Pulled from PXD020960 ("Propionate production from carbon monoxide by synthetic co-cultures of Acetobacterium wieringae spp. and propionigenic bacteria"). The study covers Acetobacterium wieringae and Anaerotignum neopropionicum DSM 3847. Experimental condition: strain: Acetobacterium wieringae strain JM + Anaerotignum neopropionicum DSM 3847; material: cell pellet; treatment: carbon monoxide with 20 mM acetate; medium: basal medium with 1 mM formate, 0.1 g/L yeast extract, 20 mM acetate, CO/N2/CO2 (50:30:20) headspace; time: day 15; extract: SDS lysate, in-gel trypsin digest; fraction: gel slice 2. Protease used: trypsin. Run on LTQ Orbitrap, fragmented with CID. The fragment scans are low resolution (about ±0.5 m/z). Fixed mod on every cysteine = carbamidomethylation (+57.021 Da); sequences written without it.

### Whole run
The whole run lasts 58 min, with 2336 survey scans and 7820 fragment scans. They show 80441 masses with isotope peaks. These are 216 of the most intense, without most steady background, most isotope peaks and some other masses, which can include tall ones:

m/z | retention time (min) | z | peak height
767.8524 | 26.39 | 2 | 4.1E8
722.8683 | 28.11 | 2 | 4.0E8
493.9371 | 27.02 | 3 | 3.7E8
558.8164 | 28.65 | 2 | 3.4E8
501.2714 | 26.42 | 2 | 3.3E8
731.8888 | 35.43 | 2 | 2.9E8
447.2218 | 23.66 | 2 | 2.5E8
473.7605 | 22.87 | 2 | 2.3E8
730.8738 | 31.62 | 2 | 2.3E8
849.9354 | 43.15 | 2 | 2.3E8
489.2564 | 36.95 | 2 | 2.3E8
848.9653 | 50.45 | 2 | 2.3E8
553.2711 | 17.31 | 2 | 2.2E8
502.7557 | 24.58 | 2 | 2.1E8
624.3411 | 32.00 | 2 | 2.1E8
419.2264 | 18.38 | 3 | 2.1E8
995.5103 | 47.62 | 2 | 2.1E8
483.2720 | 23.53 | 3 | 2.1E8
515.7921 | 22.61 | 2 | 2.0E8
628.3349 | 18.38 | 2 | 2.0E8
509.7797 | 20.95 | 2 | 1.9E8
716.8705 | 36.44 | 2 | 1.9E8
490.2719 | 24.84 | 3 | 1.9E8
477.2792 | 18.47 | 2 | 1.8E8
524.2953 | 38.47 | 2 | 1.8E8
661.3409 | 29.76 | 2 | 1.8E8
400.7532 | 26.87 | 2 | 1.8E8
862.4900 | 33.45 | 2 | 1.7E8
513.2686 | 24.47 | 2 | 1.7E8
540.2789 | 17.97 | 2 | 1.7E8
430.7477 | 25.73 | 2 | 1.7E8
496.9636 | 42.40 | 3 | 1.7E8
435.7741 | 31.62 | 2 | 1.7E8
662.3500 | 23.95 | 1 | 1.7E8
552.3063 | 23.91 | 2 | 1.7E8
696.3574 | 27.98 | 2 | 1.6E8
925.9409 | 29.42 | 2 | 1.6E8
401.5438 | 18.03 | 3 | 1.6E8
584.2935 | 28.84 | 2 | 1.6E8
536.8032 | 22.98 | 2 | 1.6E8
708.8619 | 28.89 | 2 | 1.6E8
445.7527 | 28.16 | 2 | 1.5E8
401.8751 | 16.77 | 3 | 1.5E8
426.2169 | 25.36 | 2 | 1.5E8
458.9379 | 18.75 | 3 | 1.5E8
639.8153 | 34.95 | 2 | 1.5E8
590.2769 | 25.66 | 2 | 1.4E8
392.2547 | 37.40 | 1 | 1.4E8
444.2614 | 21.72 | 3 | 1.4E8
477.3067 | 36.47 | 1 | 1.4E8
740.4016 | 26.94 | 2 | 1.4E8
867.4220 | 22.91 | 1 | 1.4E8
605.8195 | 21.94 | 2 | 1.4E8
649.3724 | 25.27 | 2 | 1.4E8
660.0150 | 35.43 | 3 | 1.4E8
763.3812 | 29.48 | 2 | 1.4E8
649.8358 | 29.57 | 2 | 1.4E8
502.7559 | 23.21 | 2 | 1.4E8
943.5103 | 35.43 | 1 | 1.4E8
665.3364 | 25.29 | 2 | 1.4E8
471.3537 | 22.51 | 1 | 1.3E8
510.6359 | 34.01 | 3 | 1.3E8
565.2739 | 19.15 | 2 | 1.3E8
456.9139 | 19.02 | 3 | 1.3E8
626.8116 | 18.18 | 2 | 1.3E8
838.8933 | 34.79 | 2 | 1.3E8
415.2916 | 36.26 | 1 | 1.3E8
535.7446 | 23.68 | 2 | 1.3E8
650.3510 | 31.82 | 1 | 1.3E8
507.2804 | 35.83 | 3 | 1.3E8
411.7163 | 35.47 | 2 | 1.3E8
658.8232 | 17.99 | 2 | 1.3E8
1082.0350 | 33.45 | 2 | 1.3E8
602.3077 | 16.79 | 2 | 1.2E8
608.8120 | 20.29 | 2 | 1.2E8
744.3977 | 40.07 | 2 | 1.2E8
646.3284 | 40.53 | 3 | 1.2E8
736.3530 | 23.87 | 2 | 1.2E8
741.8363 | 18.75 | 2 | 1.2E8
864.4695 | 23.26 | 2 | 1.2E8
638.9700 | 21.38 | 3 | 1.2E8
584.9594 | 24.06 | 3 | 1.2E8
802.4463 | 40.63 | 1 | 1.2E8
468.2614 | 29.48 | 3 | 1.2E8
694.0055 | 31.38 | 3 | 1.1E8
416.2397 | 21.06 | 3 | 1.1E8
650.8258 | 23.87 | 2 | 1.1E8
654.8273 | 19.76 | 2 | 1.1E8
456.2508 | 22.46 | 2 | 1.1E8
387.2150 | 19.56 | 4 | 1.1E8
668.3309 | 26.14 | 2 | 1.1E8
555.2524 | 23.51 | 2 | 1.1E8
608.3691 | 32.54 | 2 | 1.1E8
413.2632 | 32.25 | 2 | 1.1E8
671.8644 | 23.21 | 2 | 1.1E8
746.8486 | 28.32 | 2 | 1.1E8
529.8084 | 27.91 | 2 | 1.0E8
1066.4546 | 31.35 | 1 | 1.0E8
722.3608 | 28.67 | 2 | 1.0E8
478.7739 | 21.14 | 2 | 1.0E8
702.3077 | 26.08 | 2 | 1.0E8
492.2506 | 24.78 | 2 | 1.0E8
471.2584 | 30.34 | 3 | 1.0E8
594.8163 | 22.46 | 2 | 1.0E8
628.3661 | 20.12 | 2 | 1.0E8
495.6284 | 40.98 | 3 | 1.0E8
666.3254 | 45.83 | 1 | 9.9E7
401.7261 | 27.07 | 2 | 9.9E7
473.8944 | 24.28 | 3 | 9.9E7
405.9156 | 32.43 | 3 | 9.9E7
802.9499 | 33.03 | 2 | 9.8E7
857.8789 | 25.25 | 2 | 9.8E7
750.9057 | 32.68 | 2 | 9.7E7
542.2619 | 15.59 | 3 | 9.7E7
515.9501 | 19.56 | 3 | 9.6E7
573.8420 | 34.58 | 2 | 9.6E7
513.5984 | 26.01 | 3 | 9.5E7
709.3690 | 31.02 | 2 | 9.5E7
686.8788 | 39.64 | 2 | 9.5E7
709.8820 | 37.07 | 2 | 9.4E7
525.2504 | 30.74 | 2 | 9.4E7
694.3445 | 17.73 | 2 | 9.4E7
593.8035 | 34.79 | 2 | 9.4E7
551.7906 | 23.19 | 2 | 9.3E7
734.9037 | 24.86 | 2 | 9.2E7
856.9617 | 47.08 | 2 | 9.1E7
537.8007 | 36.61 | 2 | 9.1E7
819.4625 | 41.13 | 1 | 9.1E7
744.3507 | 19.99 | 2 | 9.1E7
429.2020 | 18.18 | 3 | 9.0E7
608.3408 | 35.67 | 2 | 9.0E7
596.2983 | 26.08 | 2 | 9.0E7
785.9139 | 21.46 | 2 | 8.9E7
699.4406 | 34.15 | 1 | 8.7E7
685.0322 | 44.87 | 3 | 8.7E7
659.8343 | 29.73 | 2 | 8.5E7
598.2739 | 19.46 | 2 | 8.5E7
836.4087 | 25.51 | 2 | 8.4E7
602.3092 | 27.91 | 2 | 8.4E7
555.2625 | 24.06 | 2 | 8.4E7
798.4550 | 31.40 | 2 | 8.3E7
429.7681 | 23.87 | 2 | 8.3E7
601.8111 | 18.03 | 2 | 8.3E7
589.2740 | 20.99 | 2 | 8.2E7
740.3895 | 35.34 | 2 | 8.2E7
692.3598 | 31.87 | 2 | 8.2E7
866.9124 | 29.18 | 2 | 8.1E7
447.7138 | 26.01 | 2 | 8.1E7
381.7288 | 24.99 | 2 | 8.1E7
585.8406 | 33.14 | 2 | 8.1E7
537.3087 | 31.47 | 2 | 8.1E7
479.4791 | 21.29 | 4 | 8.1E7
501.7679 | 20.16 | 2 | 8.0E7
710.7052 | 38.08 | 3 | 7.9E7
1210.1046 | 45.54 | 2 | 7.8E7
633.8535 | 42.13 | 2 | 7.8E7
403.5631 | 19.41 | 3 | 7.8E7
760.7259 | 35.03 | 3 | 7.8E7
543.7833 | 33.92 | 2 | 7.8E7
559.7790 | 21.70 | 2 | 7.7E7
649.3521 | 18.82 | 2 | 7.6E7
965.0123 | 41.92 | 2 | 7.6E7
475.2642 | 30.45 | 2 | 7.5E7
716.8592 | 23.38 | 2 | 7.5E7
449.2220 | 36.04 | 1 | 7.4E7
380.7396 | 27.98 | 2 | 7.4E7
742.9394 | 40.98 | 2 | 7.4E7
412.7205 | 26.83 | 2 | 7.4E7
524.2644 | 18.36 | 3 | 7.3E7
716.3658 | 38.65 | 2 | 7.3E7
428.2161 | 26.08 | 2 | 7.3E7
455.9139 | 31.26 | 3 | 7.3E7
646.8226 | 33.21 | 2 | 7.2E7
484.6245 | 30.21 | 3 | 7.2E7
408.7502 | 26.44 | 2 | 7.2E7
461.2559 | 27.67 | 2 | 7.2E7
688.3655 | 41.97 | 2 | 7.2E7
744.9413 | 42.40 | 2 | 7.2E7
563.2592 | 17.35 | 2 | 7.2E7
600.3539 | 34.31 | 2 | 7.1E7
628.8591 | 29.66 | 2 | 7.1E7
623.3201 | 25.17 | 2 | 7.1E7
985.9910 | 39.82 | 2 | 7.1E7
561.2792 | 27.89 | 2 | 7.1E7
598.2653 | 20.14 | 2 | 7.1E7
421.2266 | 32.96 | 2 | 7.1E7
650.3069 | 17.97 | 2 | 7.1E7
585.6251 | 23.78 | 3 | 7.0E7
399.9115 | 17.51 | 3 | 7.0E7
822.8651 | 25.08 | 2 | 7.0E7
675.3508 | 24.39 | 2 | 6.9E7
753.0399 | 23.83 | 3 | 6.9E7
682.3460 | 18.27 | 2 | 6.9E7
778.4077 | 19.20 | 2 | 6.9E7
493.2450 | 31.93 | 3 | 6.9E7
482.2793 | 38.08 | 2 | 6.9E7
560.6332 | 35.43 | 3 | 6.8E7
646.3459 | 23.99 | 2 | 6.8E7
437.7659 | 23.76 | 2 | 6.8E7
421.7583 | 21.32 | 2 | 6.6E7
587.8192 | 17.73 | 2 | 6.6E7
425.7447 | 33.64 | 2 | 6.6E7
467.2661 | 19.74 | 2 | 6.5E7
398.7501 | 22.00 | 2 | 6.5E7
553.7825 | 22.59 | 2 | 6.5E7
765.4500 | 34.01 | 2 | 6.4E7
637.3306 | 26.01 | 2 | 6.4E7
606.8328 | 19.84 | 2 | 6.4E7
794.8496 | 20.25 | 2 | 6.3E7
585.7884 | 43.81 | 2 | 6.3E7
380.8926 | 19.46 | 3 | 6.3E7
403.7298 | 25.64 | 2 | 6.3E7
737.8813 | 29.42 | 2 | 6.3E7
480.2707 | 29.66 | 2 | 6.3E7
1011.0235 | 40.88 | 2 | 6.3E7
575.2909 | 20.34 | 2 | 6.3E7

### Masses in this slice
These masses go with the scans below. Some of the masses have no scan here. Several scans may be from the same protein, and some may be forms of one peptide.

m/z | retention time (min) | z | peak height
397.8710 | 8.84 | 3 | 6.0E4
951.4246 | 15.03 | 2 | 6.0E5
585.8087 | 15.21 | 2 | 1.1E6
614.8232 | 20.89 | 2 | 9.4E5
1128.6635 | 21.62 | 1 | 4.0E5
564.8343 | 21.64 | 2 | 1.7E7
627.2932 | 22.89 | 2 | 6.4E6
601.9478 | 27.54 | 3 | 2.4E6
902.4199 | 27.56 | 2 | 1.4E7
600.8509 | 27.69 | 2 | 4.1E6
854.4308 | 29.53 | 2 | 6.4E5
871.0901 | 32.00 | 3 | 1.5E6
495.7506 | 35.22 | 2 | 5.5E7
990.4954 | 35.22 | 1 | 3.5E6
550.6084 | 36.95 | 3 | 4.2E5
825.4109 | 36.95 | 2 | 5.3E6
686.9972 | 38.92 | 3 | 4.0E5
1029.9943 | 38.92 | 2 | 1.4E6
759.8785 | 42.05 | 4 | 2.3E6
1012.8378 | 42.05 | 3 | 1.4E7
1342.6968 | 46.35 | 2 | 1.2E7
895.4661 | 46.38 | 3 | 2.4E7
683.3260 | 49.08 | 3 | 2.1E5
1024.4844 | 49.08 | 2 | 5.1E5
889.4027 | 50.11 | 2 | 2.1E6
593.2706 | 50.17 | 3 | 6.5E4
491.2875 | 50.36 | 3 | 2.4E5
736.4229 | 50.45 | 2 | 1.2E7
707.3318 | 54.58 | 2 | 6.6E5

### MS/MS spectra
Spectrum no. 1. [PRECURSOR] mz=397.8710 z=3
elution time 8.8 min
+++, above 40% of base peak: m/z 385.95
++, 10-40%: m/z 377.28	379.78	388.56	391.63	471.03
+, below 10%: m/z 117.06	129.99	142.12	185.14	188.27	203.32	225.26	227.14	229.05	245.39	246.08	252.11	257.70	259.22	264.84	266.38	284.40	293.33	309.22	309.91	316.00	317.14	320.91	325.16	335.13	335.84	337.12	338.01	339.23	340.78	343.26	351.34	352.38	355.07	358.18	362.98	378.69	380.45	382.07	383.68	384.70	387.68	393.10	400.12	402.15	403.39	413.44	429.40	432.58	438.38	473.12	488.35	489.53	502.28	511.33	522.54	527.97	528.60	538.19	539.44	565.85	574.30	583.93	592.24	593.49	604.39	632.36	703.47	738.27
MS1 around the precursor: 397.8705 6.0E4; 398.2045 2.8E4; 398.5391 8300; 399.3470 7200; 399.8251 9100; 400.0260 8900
Possible identities:
#1 SDKAEATTAAAR: confident, 98%
Explained peaks:
246.08  y2
317.14  y3
402.15  b4
438.38  b9 2+

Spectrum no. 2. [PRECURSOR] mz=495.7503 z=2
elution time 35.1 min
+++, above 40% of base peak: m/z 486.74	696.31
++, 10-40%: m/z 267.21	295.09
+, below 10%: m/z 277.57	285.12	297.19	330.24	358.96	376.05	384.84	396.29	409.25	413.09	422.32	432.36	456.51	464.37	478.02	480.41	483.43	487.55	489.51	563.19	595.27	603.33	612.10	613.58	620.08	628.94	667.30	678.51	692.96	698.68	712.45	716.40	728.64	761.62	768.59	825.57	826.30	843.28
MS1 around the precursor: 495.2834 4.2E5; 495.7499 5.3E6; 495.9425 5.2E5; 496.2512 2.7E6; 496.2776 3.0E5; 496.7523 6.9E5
Possible identities:
#1 FFTDSFVK: confident, 98%
Explained peaks:
267.21  a2
295.09  b2
376.05  y3-NH3
486.74  precursor-H2O 2+
595.27  y5
696.31  y6
843.28  y7

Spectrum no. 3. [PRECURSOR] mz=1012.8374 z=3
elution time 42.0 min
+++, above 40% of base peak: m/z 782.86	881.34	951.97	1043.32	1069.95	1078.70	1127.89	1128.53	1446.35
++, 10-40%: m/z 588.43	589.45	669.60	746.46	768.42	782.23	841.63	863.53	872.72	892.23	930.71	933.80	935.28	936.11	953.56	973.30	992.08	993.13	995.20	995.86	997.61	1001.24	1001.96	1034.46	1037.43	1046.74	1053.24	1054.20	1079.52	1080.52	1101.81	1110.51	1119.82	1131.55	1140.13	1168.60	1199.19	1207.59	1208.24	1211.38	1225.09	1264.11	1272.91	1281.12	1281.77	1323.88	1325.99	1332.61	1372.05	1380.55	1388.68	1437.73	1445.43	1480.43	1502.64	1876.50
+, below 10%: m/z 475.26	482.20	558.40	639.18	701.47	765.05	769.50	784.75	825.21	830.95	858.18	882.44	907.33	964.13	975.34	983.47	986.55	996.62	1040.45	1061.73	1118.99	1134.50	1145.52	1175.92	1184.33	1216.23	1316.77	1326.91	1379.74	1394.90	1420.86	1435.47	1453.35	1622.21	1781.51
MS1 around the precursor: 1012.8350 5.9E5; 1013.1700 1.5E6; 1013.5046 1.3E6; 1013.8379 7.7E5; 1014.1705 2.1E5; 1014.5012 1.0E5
Possible identities:
#1 LTGDPNAIVATGNYNTGDQDFNGILTNIK: confident, 99%
Explained peaks:
475.26  y4
588.43  y5
589.45  y5 iso1
669.60  b7
701.47  y6
782.86  b8
872.72  y8
907.33  y16 2+
951.97  b19 2+
964.13  y17 2+
1043.32  y19 2+
1069.95  y20-H2O 2+
1078.70  y20 2+
1127.89  y21 2+
1140.13  b22 2+
1168.60  b23 2+
1272.91  b25-H2O 2+
1281.77  b25 2+
1316.77  y25-H2O 2+
1325.99  y25 2+
1332.61  b26 2+
1380.55  b27-H2O 2+
1453.35  y28-H2O 2+

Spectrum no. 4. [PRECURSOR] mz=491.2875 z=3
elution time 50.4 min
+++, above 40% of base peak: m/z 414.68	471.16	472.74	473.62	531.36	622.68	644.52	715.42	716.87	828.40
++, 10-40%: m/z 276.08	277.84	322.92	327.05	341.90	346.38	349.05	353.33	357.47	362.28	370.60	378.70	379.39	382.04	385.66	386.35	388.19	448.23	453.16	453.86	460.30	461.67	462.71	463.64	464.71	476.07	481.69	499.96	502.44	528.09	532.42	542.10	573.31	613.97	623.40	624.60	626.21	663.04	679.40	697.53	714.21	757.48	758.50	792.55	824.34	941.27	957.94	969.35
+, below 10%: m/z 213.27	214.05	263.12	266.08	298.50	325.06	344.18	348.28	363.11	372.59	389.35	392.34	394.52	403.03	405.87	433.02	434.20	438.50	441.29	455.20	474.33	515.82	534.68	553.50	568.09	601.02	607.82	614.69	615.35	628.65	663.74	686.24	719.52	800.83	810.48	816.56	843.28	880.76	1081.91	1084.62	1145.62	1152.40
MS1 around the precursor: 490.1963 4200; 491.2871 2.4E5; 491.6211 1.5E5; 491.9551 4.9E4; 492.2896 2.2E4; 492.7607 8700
Possible identities:
#1 GGLVDTTALLAALEK: confident, 99%
Explained peaks:
276.08  y2
322.92  b7 2+ or y6 2+
327.05  b4
379.39  y7 2+
405.87  b9-H2O 2+ or y8-H2O 2+
414.68  b9 2+ or y8 2+
460.30  y4
471.16  b10 2+
515.82  y10 2+
531.36  y5
532.42  y5 iso1
573.31  y11 2+
622.68  y12 2+
644.52  y6
679.40  y13 2+
715.42  b8
757.48  y7
828.40  b9 or y8
1145.62  y11

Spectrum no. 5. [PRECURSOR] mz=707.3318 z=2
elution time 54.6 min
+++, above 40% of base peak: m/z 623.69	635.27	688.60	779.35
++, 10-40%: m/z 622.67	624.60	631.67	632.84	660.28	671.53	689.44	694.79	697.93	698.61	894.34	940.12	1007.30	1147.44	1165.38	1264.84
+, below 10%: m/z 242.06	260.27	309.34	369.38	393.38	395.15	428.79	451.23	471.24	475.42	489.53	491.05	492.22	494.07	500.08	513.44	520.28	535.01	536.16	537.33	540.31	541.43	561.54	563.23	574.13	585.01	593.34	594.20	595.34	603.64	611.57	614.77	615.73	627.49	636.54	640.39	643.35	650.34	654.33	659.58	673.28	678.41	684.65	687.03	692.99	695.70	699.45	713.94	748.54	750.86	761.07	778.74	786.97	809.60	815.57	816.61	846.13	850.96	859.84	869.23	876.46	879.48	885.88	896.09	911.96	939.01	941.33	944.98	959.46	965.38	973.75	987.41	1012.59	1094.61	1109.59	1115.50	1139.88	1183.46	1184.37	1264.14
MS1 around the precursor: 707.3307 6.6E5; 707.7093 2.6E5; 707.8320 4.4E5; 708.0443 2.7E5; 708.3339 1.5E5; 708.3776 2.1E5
Possible identities:
#1 VCFLDPFQGTVM: confident, 99%
Explained peaks:
242.06  b2-H2O
520.28  b4
635.27  b5
697.93  precursor-H2O 2+
779.35  y7
876.46  y8-H2O
879.48  b7
894.34  y8
1007.30  b8 or y9
1147.44  b10-H2O
1165.38  b10

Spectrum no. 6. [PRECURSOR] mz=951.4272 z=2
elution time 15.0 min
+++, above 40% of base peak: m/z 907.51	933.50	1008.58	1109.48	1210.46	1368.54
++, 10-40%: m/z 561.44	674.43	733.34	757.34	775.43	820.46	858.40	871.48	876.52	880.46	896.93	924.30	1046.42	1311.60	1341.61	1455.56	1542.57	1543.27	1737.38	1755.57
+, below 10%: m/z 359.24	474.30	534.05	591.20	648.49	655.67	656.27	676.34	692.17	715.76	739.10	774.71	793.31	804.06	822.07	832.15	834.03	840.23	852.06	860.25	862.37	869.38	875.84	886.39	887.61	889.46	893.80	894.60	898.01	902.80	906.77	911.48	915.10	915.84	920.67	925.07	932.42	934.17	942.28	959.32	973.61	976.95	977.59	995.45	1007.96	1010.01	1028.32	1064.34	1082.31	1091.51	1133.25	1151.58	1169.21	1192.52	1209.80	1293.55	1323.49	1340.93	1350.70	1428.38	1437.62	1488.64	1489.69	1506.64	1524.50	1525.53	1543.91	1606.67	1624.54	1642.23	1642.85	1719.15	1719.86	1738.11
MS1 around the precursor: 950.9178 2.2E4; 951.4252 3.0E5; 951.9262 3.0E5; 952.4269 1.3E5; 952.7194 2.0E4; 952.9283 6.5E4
Possible identities:
#1 AAGCSSGTTTTSSGDSDVIK: confident, 99%
Explained peaks:
359.24  y3
474.30  y4
534.05  b6
561.44  y5
591.20  b7
674.43  b8-H2O
676.34  y6
692.17  b8
733.34  y7
775.43  b9-H2O
793.31  b9
820.46  y8
871.48  y18-H2O 2+
880.46  y18 2+
889.46  y9-H2O
907.51  y9
915.84  y19 2+
995.45  b11
1008.58  y10
1064.34  b12-H2O
1082.31  b12
1091.51  y11-H2O
1109.48  y11
1192.52  y12-H2O
1210.46  y12
1293.55  y13-H2O
1311.60  y13
1323.49  b15-H2O
1341.61  b15
1350.70  y14-H2O
1368.54  y14
1428.38  b16
1437.62  y15-H2O
1455.56  y15
1542.57  y16
1624.54  b18-H2O
1755.57  b19

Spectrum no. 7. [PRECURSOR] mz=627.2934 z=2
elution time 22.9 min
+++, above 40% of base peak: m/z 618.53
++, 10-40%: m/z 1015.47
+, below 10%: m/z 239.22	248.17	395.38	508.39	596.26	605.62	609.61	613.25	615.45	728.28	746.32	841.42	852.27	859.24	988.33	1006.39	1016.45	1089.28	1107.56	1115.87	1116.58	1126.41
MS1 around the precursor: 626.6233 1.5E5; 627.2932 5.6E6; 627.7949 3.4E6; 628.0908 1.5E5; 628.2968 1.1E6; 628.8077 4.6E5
Possible identities:
#1 HTYNDDLFTK: confident, 99%
Explained peaks:
239.22  b2
248.17  y2
508.39  y4
613.25  b5-H2O
618.53  precursor-H2O 2+
728.28  b6-H2O
746.32  b6
841.42  b7-H2O
988.33  b8-H2O
1006.39  b8
1015.47  y8
1016.45  y8 iso1
1107.56  b9
1116.58  y9

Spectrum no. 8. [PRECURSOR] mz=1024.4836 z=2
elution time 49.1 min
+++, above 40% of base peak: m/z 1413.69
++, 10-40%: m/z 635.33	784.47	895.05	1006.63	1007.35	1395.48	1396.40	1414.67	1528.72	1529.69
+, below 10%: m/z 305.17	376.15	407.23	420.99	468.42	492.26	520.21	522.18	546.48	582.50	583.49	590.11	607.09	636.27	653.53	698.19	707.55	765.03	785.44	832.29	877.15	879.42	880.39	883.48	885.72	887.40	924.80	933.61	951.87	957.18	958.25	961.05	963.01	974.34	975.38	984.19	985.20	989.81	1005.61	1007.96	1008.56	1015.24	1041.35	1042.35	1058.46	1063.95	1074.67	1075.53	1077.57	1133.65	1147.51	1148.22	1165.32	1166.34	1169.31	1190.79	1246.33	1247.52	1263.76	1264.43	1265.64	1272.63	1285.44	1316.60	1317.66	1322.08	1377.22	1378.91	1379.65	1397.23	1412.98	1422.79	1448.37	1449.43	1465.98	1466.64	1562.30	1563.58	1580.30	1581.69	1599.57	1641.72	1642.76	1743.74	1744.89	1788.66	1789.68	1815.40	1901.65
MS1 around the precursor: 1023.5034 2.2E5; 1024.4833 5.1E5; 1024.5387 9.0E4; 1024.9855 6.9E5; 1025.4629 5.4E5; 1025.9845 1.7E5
Relative to scan 5, this peptide measures about 634.30 Da heavier. Shared peaks include scan 5's b4, b5, b7 and b10. Shifted by that mass: that scan's y7 to 1413.69 (y13 here), y8 to 1528.72 (y14 here).
Possible identities:
#1 VCFLDPFQGTVMANYASK: confident, 99%
Explained peaks:
305.17  y3
407.23  b3
492.26  a4
520.21  b4
635.33  b5
765.03  y14 2+
784.47  y7
785.44  y7 iso1
879.42  b7
883.48  y8
895.05  y16 2+
1007.35  b8
1041.35  y10
1042.35  y10 iso1
1165.32  b10
1166.34  b10 iso1
1264.43  b11
1316.60  y12
1317.66  y12 iso1
1395.48  b12
1396.40  b12 iso1
1413.69  y13
1414.67  y13 iso1
1466.64  b13
1528.72  y14
1529.69  y14 iso1
1563.58  b14-NH3
1641.72  y15
1642.76  y15 iso1
1743.74  b15
1744.89  b15 iso1

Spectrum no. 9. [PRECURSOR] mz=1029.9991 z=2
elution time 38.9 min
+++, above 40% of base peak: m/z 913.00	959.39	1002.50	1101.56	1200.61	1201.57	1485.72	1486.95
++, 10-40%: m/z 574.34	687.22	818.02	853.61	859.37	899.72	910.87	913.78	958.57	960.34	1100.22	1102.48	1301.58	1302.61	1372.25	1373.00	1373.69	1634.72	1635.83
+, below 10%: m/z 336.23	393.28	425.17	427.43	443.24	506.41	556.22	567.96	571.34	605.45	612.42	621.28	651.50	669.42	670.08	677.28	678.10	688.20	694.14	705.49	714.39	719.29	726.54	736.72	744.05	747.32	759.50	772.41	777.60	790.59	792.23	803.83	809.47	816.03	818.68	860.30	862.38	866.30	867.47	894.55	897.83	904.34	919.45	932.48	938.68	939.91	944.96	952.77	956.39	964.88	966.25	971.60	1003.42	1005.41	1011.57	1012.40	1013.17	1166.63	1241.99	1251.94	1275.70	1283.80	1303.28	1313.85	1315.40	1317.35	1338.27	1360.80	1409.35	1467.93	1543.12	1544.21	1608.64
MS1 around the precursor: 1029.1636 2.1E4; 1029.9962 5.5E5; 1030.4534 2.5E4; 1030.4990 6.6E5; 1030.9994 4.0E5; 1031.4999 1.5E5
Possible identities:
#1 AYPDRENIAAVTALGYDGY: confident, 99%
Explained peaks:
556.22  y5-H2O
574.34  y5
669.42  y6-H2O
687.22  y6
688.20  y6 iso1
714.39  b6-H2O
853.61  b16 2+
859.37  y8
860.30  y8 iso1
910.87  b17 2+
913.00  y17 2+
958.57  y9
959.39  b8
960.34  b8 iso1
1011.57  y10-H2O
1012.40  b9-H2O
1100.22  y11
1101.56  b10
1102.48  b10 iso1
1200.61  b11
1201.57  b11 iso1
1301.58  b12
1302.61  b12 iso1
1485.72  b14

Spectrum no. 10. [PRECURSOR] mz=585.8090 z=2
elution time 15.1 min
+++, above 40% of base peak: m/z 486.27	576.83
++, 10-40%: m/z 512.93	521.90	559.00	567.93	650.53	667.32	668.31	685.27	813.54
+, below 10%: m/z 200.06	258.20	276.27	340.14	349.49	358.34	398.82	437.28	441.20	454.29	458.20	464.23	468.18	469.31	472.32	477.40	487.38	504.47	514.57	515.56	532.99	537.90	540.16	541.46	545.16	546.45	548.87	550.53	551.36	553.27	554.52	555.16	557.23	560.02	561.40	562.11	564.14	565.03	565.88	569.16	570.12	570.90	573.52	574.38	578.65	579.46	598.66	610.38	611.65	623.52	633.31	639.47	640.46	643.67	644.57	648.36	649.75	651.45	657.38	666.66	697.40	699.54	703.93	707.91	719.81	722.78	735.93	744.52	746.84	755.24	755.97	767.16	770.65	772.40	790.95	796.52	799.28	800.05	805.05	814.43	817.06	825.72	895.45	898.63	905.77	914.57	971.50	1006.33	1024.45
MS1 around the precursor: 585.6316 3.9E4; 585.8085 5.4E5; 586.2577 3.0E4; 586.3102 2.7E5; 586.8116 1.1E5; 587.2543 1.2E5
Possible identities:
#1 AGAGTNNVPIEK: confident, 99%
Explained peaks:
258.20  y2-H2O
276.27  y2
340.14  b5-H2O
358.34  b5
472.32  b6
486.27  y4
487.38  y4 iso1
512.93  y10-H2O 2+
521.90  y10 2+
576.83  precursor-H2O 2+
667.32  b8-H2O
668.31  b8-NH3
685.27  b8
699.54  y6
796.52  y7-NH3
813.54  y7
814.43  y7 iso1
895.45  b10
914.57  y8
971.50  y9
1024.45  b11

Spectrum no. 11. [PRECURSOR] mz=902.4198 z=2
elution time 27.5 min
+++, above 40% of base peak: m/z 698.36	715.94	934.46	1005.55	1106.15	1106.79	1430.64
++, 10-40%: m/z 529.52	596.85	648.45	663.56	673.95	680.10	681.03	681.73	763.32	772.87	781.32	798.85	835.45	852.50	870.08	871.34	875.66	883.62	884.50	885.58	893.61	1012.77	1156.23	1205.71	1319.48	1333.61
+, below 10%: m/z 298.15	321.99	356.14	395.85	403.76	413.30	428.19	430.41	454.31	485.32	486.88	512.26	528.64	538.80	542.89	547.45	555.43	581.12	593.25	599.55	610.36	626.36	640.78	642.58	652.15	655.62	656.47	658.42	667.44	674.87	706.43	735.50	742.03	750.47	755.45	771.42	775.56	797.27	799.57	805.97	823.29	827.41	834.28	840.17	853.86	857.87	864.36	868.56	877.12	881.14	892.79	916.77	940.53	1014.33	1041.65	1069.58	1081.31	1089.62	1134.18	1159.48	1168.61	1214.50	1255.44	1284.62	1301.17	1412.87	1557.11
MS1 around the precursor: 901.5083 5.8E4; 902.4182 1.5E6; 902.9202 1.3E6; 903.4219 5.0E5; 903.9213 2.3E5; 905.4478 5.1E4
Possible identities:
#1 SATNPQVTAGNDYYFR: confident, 99%
Explained peaks:
321.99  y2
356.14  b4-H2O
454.31  b5-NH3
485.32  y3
648.45  y4
667.44  y11 2+
698.36  b7
715.94  y12 2+
763.32  y5
771.42  a8
772.87  y13 2+
781.32  b8-H2O
799.57  b8
852.50  b9-H2O
893.61  precursor-H2O 2+
934.46  y7
1005.55  y8
1041.65  b11
1106.79  y9
1205.71  y10
1319.48  b13
1333.61  y11
1430.64  y12

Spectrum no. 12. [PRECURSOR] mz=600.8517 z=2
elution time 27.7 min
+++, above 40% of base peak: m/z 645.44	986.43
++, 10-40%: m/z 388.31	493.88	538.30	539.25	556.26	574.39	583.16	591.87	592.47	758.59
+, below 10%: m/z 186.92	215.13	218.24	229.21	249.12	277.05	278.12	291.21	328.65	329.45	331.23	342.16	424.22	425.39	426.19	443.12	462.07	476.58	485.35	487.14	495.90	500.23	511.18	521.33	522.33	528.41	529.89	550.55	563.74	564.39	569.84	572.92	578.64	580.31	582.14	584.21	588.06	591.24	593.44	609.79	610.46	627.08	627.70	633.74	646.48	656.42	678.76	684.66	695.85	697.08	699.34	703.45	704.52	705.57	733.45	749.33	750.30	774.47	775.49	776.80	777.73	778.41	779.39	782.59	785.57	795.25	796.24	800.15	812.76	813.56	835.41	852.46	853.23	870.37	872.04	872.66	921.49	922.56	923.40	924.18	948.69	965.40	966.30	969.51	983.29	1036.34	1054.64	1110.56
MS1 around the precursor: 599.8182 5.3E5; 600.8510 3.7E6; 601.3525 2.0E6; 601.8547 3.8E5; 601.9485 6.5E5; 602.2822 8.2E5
Possible identities:
#1 TLNNIASVGLAK: confident, 99%
Explained peaks:
215.13  b2
218.24  y2
331.23  y3
388.31  y4
426.19  b4-NH3
443.12  b4
493.88  y10 2+
528.41  a5
538.30  b5-H2O
539.25  b5-NH3
556.26  b5
574.39  y6
591.87  precursor-H2O 2+
645.44  y7
646.48  y7 iso1
758.59  y8
813.56  b8
852.46  b9-H2O
870.37  b9
872.66  y9
969.51  y10-NH3
986.43  y10
1054.64  b11

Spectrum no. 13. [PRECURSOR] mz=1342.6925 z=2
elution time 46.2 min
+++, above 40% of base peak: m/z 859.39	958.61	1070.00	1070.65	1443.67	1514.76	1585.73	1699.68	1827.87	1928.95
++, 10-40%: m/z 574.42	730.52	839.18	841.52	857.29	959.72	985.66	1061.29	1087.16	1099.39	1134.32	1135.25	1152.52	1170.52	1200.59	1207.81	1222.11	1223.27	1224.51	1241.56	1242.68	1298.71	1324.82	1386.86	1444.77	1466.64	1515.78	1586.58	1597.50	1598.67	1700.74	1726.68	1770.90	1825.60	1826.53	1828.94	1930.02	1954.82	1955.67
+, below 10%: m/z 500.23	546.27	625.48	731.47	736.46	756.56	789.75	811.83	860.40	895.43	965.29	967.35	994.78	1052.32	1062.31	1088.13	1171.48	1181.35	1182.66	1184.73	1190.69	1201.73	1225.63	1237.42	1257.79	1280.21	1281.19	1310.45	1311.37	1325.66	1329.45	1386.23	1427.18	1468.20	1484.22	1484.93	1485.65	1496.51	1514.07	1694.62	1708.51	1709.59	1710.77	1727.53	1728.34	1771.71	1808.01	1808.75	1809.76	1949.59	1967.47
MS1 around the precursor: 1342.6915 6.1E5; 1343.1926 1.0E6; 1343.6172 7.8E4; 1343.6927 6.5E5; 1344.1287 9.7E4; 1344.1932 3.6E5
Possible identities:
#1 IGVFEPLTGANAAGGELEVEGVELANK: confident, 99%
Explained peaks:
546.27  b5
574.42  y5
730.52  y7
731.47  y7 iso1
756.56  b7
841.52  y17-H2O 2+ or y8-H2O
857.29  b8
859.39  y8
860.40  y8 iso1
958.61  y9
959.72  y9 iso1
967.35  b10-H2O
985.66  b10
1070.00  y22 2+
1099.39  b11
1152.52  b12-H2O
1170.52  b12
1171.48  b12 iso1
1182.66  y11-H2O
1200.59  y11
1201.73  y11 iso1
1224.51  b13-NH3
1225.63  b13-NH3 iso1
1241.56  b13
1242.68  b13 iso1
1257.79  y25 2+
1298.71  b14
1329.45  y12
1386.86  y13
1443.67  y14
1444.77  y14 iso1
1466.64  b16-H2O
1484.93  b16
1514.76  y15
1515.78  y15 iso1
1585.73  y16
1586.58  y16 iso1
1699.68  y17
1700.74  y17 iso1
1726.68  b18
1727.53  b18 iso1
1770.90  y18
1771.71  y18 iso1
1808.01  b19-H2O
1808.75  b19-NH3
1809.76  y19-H2O
1825.60  b19
1826.53  b19 iso1
1827.87  y19
1828.94  y19 iso1
1928.95  y20
1930.02  y20 iso1
1954.82  b20
1955.67  b20 iso1

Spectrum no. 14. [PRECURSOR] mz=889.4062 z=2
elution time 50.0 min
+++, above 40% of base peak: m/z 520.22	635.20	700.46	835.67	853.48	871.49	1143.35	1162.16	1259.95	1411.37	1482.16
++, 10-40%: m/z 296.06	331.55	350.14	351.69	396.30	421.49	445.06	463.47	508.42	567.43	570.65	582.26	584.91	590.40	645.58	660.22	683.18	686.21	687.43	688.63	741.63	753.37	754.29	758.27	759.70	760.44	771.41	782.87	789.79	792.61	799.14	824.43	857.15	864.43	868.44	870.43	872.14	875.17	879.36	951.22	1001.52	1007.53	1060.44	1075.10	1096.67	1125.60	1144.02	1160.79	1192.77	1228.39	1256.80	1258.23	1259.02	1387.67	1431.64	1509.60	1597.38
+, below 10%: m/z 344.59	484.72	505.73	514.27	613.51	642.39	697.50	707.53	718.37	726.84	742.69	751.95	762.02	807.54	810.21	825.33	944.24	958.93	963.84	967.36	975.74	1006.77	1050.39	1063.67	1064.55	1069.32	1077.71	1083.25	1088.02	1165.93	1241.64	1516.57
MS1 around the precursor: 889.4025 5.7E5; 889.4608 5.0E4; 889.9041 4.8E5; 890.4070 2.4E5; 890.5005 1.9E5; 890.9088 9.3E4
Relative to scan 8, this peptide measures about 270.15 Da lighter. Recurring here: that scan's b4, b5, b7 and b8. Shifted by that mass: scan 8's y7 to 514.27 (y4 here), y10 to 771.41 (y7 here), y13 to 1143.35 (y10 here), y14 to 1258.23 (y11 here).
Possible identities:
#1 VCFLDPFQGTVM(ox)ANY: confident, 99%
Explained peaks:
296.06  y2
514.27  y4
520.22  b4
635.20  b5
771.41  y7
879.36  b7
1007.53  b8
1064.55  b9
1143.35  y10
1258.23  y11
1411.37  b12

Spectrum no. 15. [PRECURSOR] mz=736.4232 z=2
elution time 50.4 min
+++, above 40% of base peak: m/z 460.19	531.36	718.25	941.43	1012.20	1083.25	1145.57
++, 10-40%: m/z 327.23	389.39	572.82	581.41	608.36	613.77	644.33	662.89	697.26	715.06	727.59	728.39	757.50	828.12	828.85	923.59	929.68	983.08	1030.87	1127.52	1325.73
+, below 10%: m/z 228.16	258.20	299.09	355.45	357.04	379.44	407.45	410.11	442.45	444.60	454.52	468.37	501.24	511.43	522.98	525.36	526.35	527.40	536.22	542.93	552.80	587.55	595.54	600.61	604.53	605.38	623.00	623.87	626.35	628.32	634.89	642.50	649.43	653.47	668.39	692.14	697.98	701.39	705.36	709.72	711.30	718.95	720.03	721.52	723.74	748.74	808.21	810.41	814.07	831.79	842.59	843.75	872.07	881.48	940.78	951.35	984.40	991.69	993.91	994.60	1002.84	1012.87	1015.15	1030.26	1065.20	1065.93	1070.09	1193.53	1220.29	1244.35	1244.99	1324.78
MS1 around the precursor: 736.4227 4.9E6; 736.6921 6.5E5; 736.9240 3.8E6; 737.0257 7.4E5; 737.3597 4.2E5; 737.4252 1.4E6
Same neutral mass as scan 4, in a different charge state and at about the same time. Recurring here: that scan's b4, y4, y5, y7 and y11.
Possible identities:
#1 GGLVDTTALLAALEK: confident, 99%
Explained peaks:
228.16  b3
258.20  y2-H2O
327.23  b4
389.39  y3
460.19  y4
525.36  b6-H2O
531.36  y5
644.33  y6 or b7
697.26  b8-H2O
727.59  precursor-H2O 2+
757.50  y7
923.59  b10-H2O
929.68  y9
941.43  b10
994.60  b11-H2O
1030.87  y10
1145.57  y11
1325.73  b14

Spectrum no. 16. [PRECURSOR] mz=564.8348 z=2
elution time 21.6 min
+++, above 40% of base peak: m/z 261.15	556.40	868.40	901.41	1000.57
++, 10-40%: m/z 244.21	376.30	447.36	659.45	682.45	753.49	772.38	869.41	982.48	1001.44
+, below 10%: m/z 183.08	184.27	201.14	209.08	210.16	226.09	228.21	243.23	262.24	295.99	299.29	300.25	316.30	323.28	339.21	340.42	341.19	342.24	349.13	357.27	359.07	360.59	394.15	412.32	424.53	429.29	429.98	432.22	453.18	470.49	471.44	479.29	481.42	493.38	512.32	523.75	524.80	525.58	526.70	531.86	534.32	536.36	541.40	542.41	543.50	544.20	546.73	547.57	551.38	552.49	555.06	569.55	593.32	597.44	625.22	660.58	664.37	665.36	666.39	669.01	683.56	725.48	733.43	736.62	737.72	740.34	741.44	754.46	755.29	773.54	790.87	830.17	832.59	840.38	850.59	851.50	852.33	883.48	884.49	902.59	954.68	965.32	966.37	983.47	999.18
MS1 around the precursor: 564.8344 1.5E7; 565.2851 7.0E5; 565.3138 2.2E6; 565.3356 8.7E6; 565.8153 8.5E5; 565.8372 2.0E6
Possible identities:
#1 KVELVIADNK: confident, 99%
Explained peaks:
228.21  b2
243.23  y2-H2O
244.21  y2-NH3
261.15  y2
339.21  b3-H2O
357.27  b3
376.30  y3
447.36  y4
453.18  b4-NH3
470.49  b4
471.44  b4 iso1
551.38  b5-H2O
659.45  y6
660.58  y6 iso1
664.37  b6-H2O
665.36  b6-NH3
666.39  b6-NH3 iso1
682.45  b6
683.56  b6 iso1
753.49  b7
772.38  y7
773.54  y7 iso1
850.59  b8-H2O
851.50  b8-NH3
852.33  b8-NH3 iso1
868.40  b8
869.41  b8 iso1
883.48  y8-H2O
901.41  y8
902.59  y8 iso1
982.48  b9
1000.57  y9
1001.44  y9 iso1

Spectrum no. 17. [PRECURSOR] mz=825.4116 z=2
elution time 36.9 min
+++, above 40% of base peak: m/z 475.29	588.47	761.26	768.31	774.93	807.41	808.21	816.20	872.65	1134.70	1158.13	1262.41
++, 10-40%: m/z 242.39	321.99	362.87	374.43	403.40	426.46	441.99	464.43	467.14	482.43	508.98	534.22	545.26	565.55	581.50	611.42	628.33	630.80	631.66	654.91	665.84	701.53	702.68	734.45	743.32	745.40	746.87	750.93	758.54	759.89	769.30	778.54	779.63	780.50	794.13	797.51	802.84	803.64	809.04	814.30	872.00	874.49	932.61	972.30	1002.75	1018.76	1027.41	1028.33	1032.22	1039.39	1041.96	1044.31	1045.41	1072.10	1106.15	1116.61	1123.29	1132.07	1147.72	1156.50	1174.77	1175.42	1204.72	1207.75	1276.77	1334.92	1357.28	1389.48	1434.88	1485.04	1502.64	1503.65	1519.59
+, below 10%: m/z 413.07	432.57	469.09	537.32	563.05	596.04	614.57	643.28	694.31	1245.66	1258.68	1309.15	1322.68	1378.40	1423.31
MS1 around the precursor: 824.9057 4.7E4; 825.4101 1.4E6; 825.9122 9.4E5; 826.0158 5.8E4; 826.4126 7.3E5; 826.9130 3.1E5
Relative to scan 3, this peptide measures about 1386.68 Da lighter. The peaks in common include that scan's y4, y5, y6 and y8.
Possible identities:
#1 NTGDQDFNGILTNIK: confident, 99%
Explained peaks:
374.43  y3
475.29  y4
588.47  y5
701.53  y6
758.54  y7
768.31  y14 2+
778.54  b7
779.63  b7 iso1
816.20  precursor-H2O 2+
872.65  y8
874.49  b8-H2O
1045.41  b10-NH3
1134.70  y10
1175.42  b11
1258.68  b12-H2O
1262.41  y11
1276.77  b12
1434.88  y13
1503.65  b14

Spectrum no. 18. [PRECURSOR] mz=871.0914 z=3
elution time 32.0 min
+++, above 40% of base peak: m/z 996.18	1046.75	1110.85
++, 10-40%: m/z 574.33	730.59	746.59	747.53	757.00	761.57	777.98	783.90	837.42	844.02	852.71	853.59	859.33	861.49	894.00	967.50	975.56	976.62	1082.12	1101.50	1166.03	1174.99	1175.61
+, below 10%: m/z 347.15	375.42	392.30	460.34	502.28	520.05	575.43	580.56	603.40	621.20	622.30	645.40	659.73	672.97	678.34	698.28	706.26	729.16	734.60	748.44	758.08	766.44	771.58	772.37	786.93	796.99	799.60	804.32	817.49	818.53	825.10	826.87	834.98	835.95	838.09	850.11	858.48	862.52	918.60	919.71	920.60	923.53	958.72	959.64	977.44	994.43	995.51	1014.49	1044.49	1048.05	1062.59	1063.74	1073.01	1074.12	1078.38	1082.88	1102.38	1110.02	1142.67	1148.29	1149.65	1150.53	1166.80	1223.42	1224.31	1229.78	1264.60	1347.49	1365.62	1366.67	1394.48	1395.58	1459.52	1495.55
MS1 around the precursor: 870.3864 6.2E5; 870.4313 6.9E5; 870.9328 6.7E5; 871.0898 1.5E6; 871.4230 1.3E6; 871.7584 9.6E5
Possible identities:
#1 DFEGATGM(ox)ITIDANGDATKNEAIIK: confident, 99%
Explained peaks:
621.20  b6
622.30  b6 iso1
645.40  y18 3+
672.97  y13 2+
678.34  b7
730.59  y14 2+
746.59  b15-H2O 2+
777.98  y15-H2O 2+ or y23-H2O 3+
783.90  y23 3+
786.93  y15 2+
837.42  y16 2+
894.00  y17 2+
967.50  y18 2+
996.18  y19 2+
1046.75  y20 2+
1082.12  y21 2+
1110.85  y22 2+
1166.03  y23-H2O 2+
1174.99  y23 2+

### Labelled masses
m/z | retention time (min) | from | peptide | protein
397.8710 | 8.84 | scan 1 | SDKAEATTAAAR | ABC transporter substrate-binding protein (A0A1F2PH00)
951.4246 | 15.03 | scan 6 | AAGCSSGTTTTSSGDSDVIK | ABC transporter substrate-binding protein (A0A1F2PH00)
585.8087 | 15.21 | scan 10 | AGAGTNNVPIEK | D-3-phosphoglycerate dehydrogenase (A0A136WHU5)
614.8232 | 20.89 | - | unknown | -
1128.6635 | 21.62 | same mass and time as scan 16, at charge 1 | KVELVIADNK | ABC transporter substrate-binding protein (A0A1F2PH00)
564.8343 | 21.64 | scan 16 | KVELVIADNK | ABC transporter substrate-binding protein (A0A1F2PH00)
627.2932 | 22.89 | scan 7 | HTYNDDLFTK | D-3-phosphoglycerate dehydrogenase (A0A136WHU5)
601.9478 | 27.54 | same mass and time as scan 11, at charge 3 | SATNPQVTAGNDYYFR | ABC transporter substrate-binding protein (A0A1F2PH00)
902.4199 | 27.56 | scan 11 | SATNPQVTAGNDYYFR | ABC transporter substrate-binding protein (A0A1F2PH00)
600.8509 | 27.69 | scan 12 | TLNNIASVGLAK | D-3-phosphoglycerate dehydrogenase (A0A136WHU5)
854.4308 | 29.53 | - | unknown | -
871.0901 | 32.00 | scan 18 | DFEGATGM(ox)ITIDANGDATKNEAIIK | ABC transporter substrate-binding protein (A0A1F2PH00)
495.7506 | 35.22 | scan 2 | FFTDSFVK | ABC transporter substrate-binding protein (A0A1F2PH00)
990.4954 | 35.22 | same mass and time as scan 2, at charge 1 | FFTDSFVK | ABC transporter substrate-binding protein (A0A1F2PH00)
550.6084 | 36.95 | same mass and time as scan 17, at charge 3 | NTGDQDFNGILTNIK | ABC transporter substrate-binding protein (A0A1F2PH00)
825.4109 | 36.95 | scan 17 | NTGDQDFNGILTNIK | ABC transporter substrate-binding protein (A0A1F2PH00)
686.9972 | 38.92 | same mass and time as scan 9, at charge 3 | AYPDRENIAAVTALGYDGY | ABC transporter substrate-binding protein (A0A1F2PH00)
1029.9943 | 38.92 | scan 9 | AYPDRENIAAVTALGYDGY | ABC transporter substrate-binding protein (A0A1F2PH00)
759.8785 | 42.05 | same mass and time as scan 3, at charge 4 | LTGDPNAIVATGNYNTGDQDFNGILTNIK | ABC transporter substrate-binding protein (A0A1F2PH00)
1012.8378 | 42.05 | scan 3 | LTGDPNAIVATGNYNTGDQDFNGILTNIK | ABC transporter substrate-binding protein (A0A1F2PH00)
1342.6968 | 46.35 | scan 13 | IGVFEPLTGANAAGGELEVEGVELANK | ABC transporter substrate-binding protein (A0A1F2PH00)
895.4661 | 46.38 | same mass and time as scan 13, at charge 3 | IGVFEPLTGANAAGGELEVEGVELANK | ABC transporter substrate-binding protein (A0A1F2PH00)
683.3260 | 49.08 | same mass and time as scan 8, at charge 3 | VCFLDPFQGTVMANYASK | ABC transporter substrate-binding protein (A0A1F2PH00)
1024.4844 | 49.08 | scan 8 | VCFLDPFQGTVMANYASK | ABC transporter substrate-binding protein (A0A1F2PH00)
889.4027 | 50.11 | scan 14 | VCFLDPFQGTVM(ox)ANY | ABC transporter substrate-binding protein (A0A1F2PH00)
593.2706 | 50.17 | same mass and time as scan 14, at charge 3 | VCFLDPFQGTVM(ox)ANY | ABC transporter substrate-binding protein (A0A1F2PH00)
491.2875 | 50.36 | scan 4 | GGLVDTTALLAALEK | D-3-phosphoglycerate dehydrogenase (A0A136WHU5)
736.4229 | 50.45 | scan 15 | GGLVDTTALLAALEK | D-3-phosphoglycerate dehydrogenase (A0A136WHU5)
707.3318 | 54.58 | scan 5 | VCFLDPFQGTVM | ABC transporter substrate-binding protein (A0A1F2PH00)

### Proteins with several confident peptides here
- Scans 1, 2, 3, 5, 6, 8, 9, 11, 13, 14, 16, 17 and 18: 13 peptides of ABC transporter substrate-binding protein (ACWI_18110, A0A1F2PH00, Acetobacterium wieringae). These scans cover residues 18-64, 73-94, 131-164, 188-224, 304-322 and 349-373 of its 389 residues.
- Scans 4, 7, 10, 12 and 15: 4 peptides of D-3-phosphoglycerate dehydrogenase (CLNEO_00450, A0A136WHU5, Anaerotignum neopropionicum). These scans cover residues 6-17, 57-68, 209-218 and 231-245 of its 389 residues.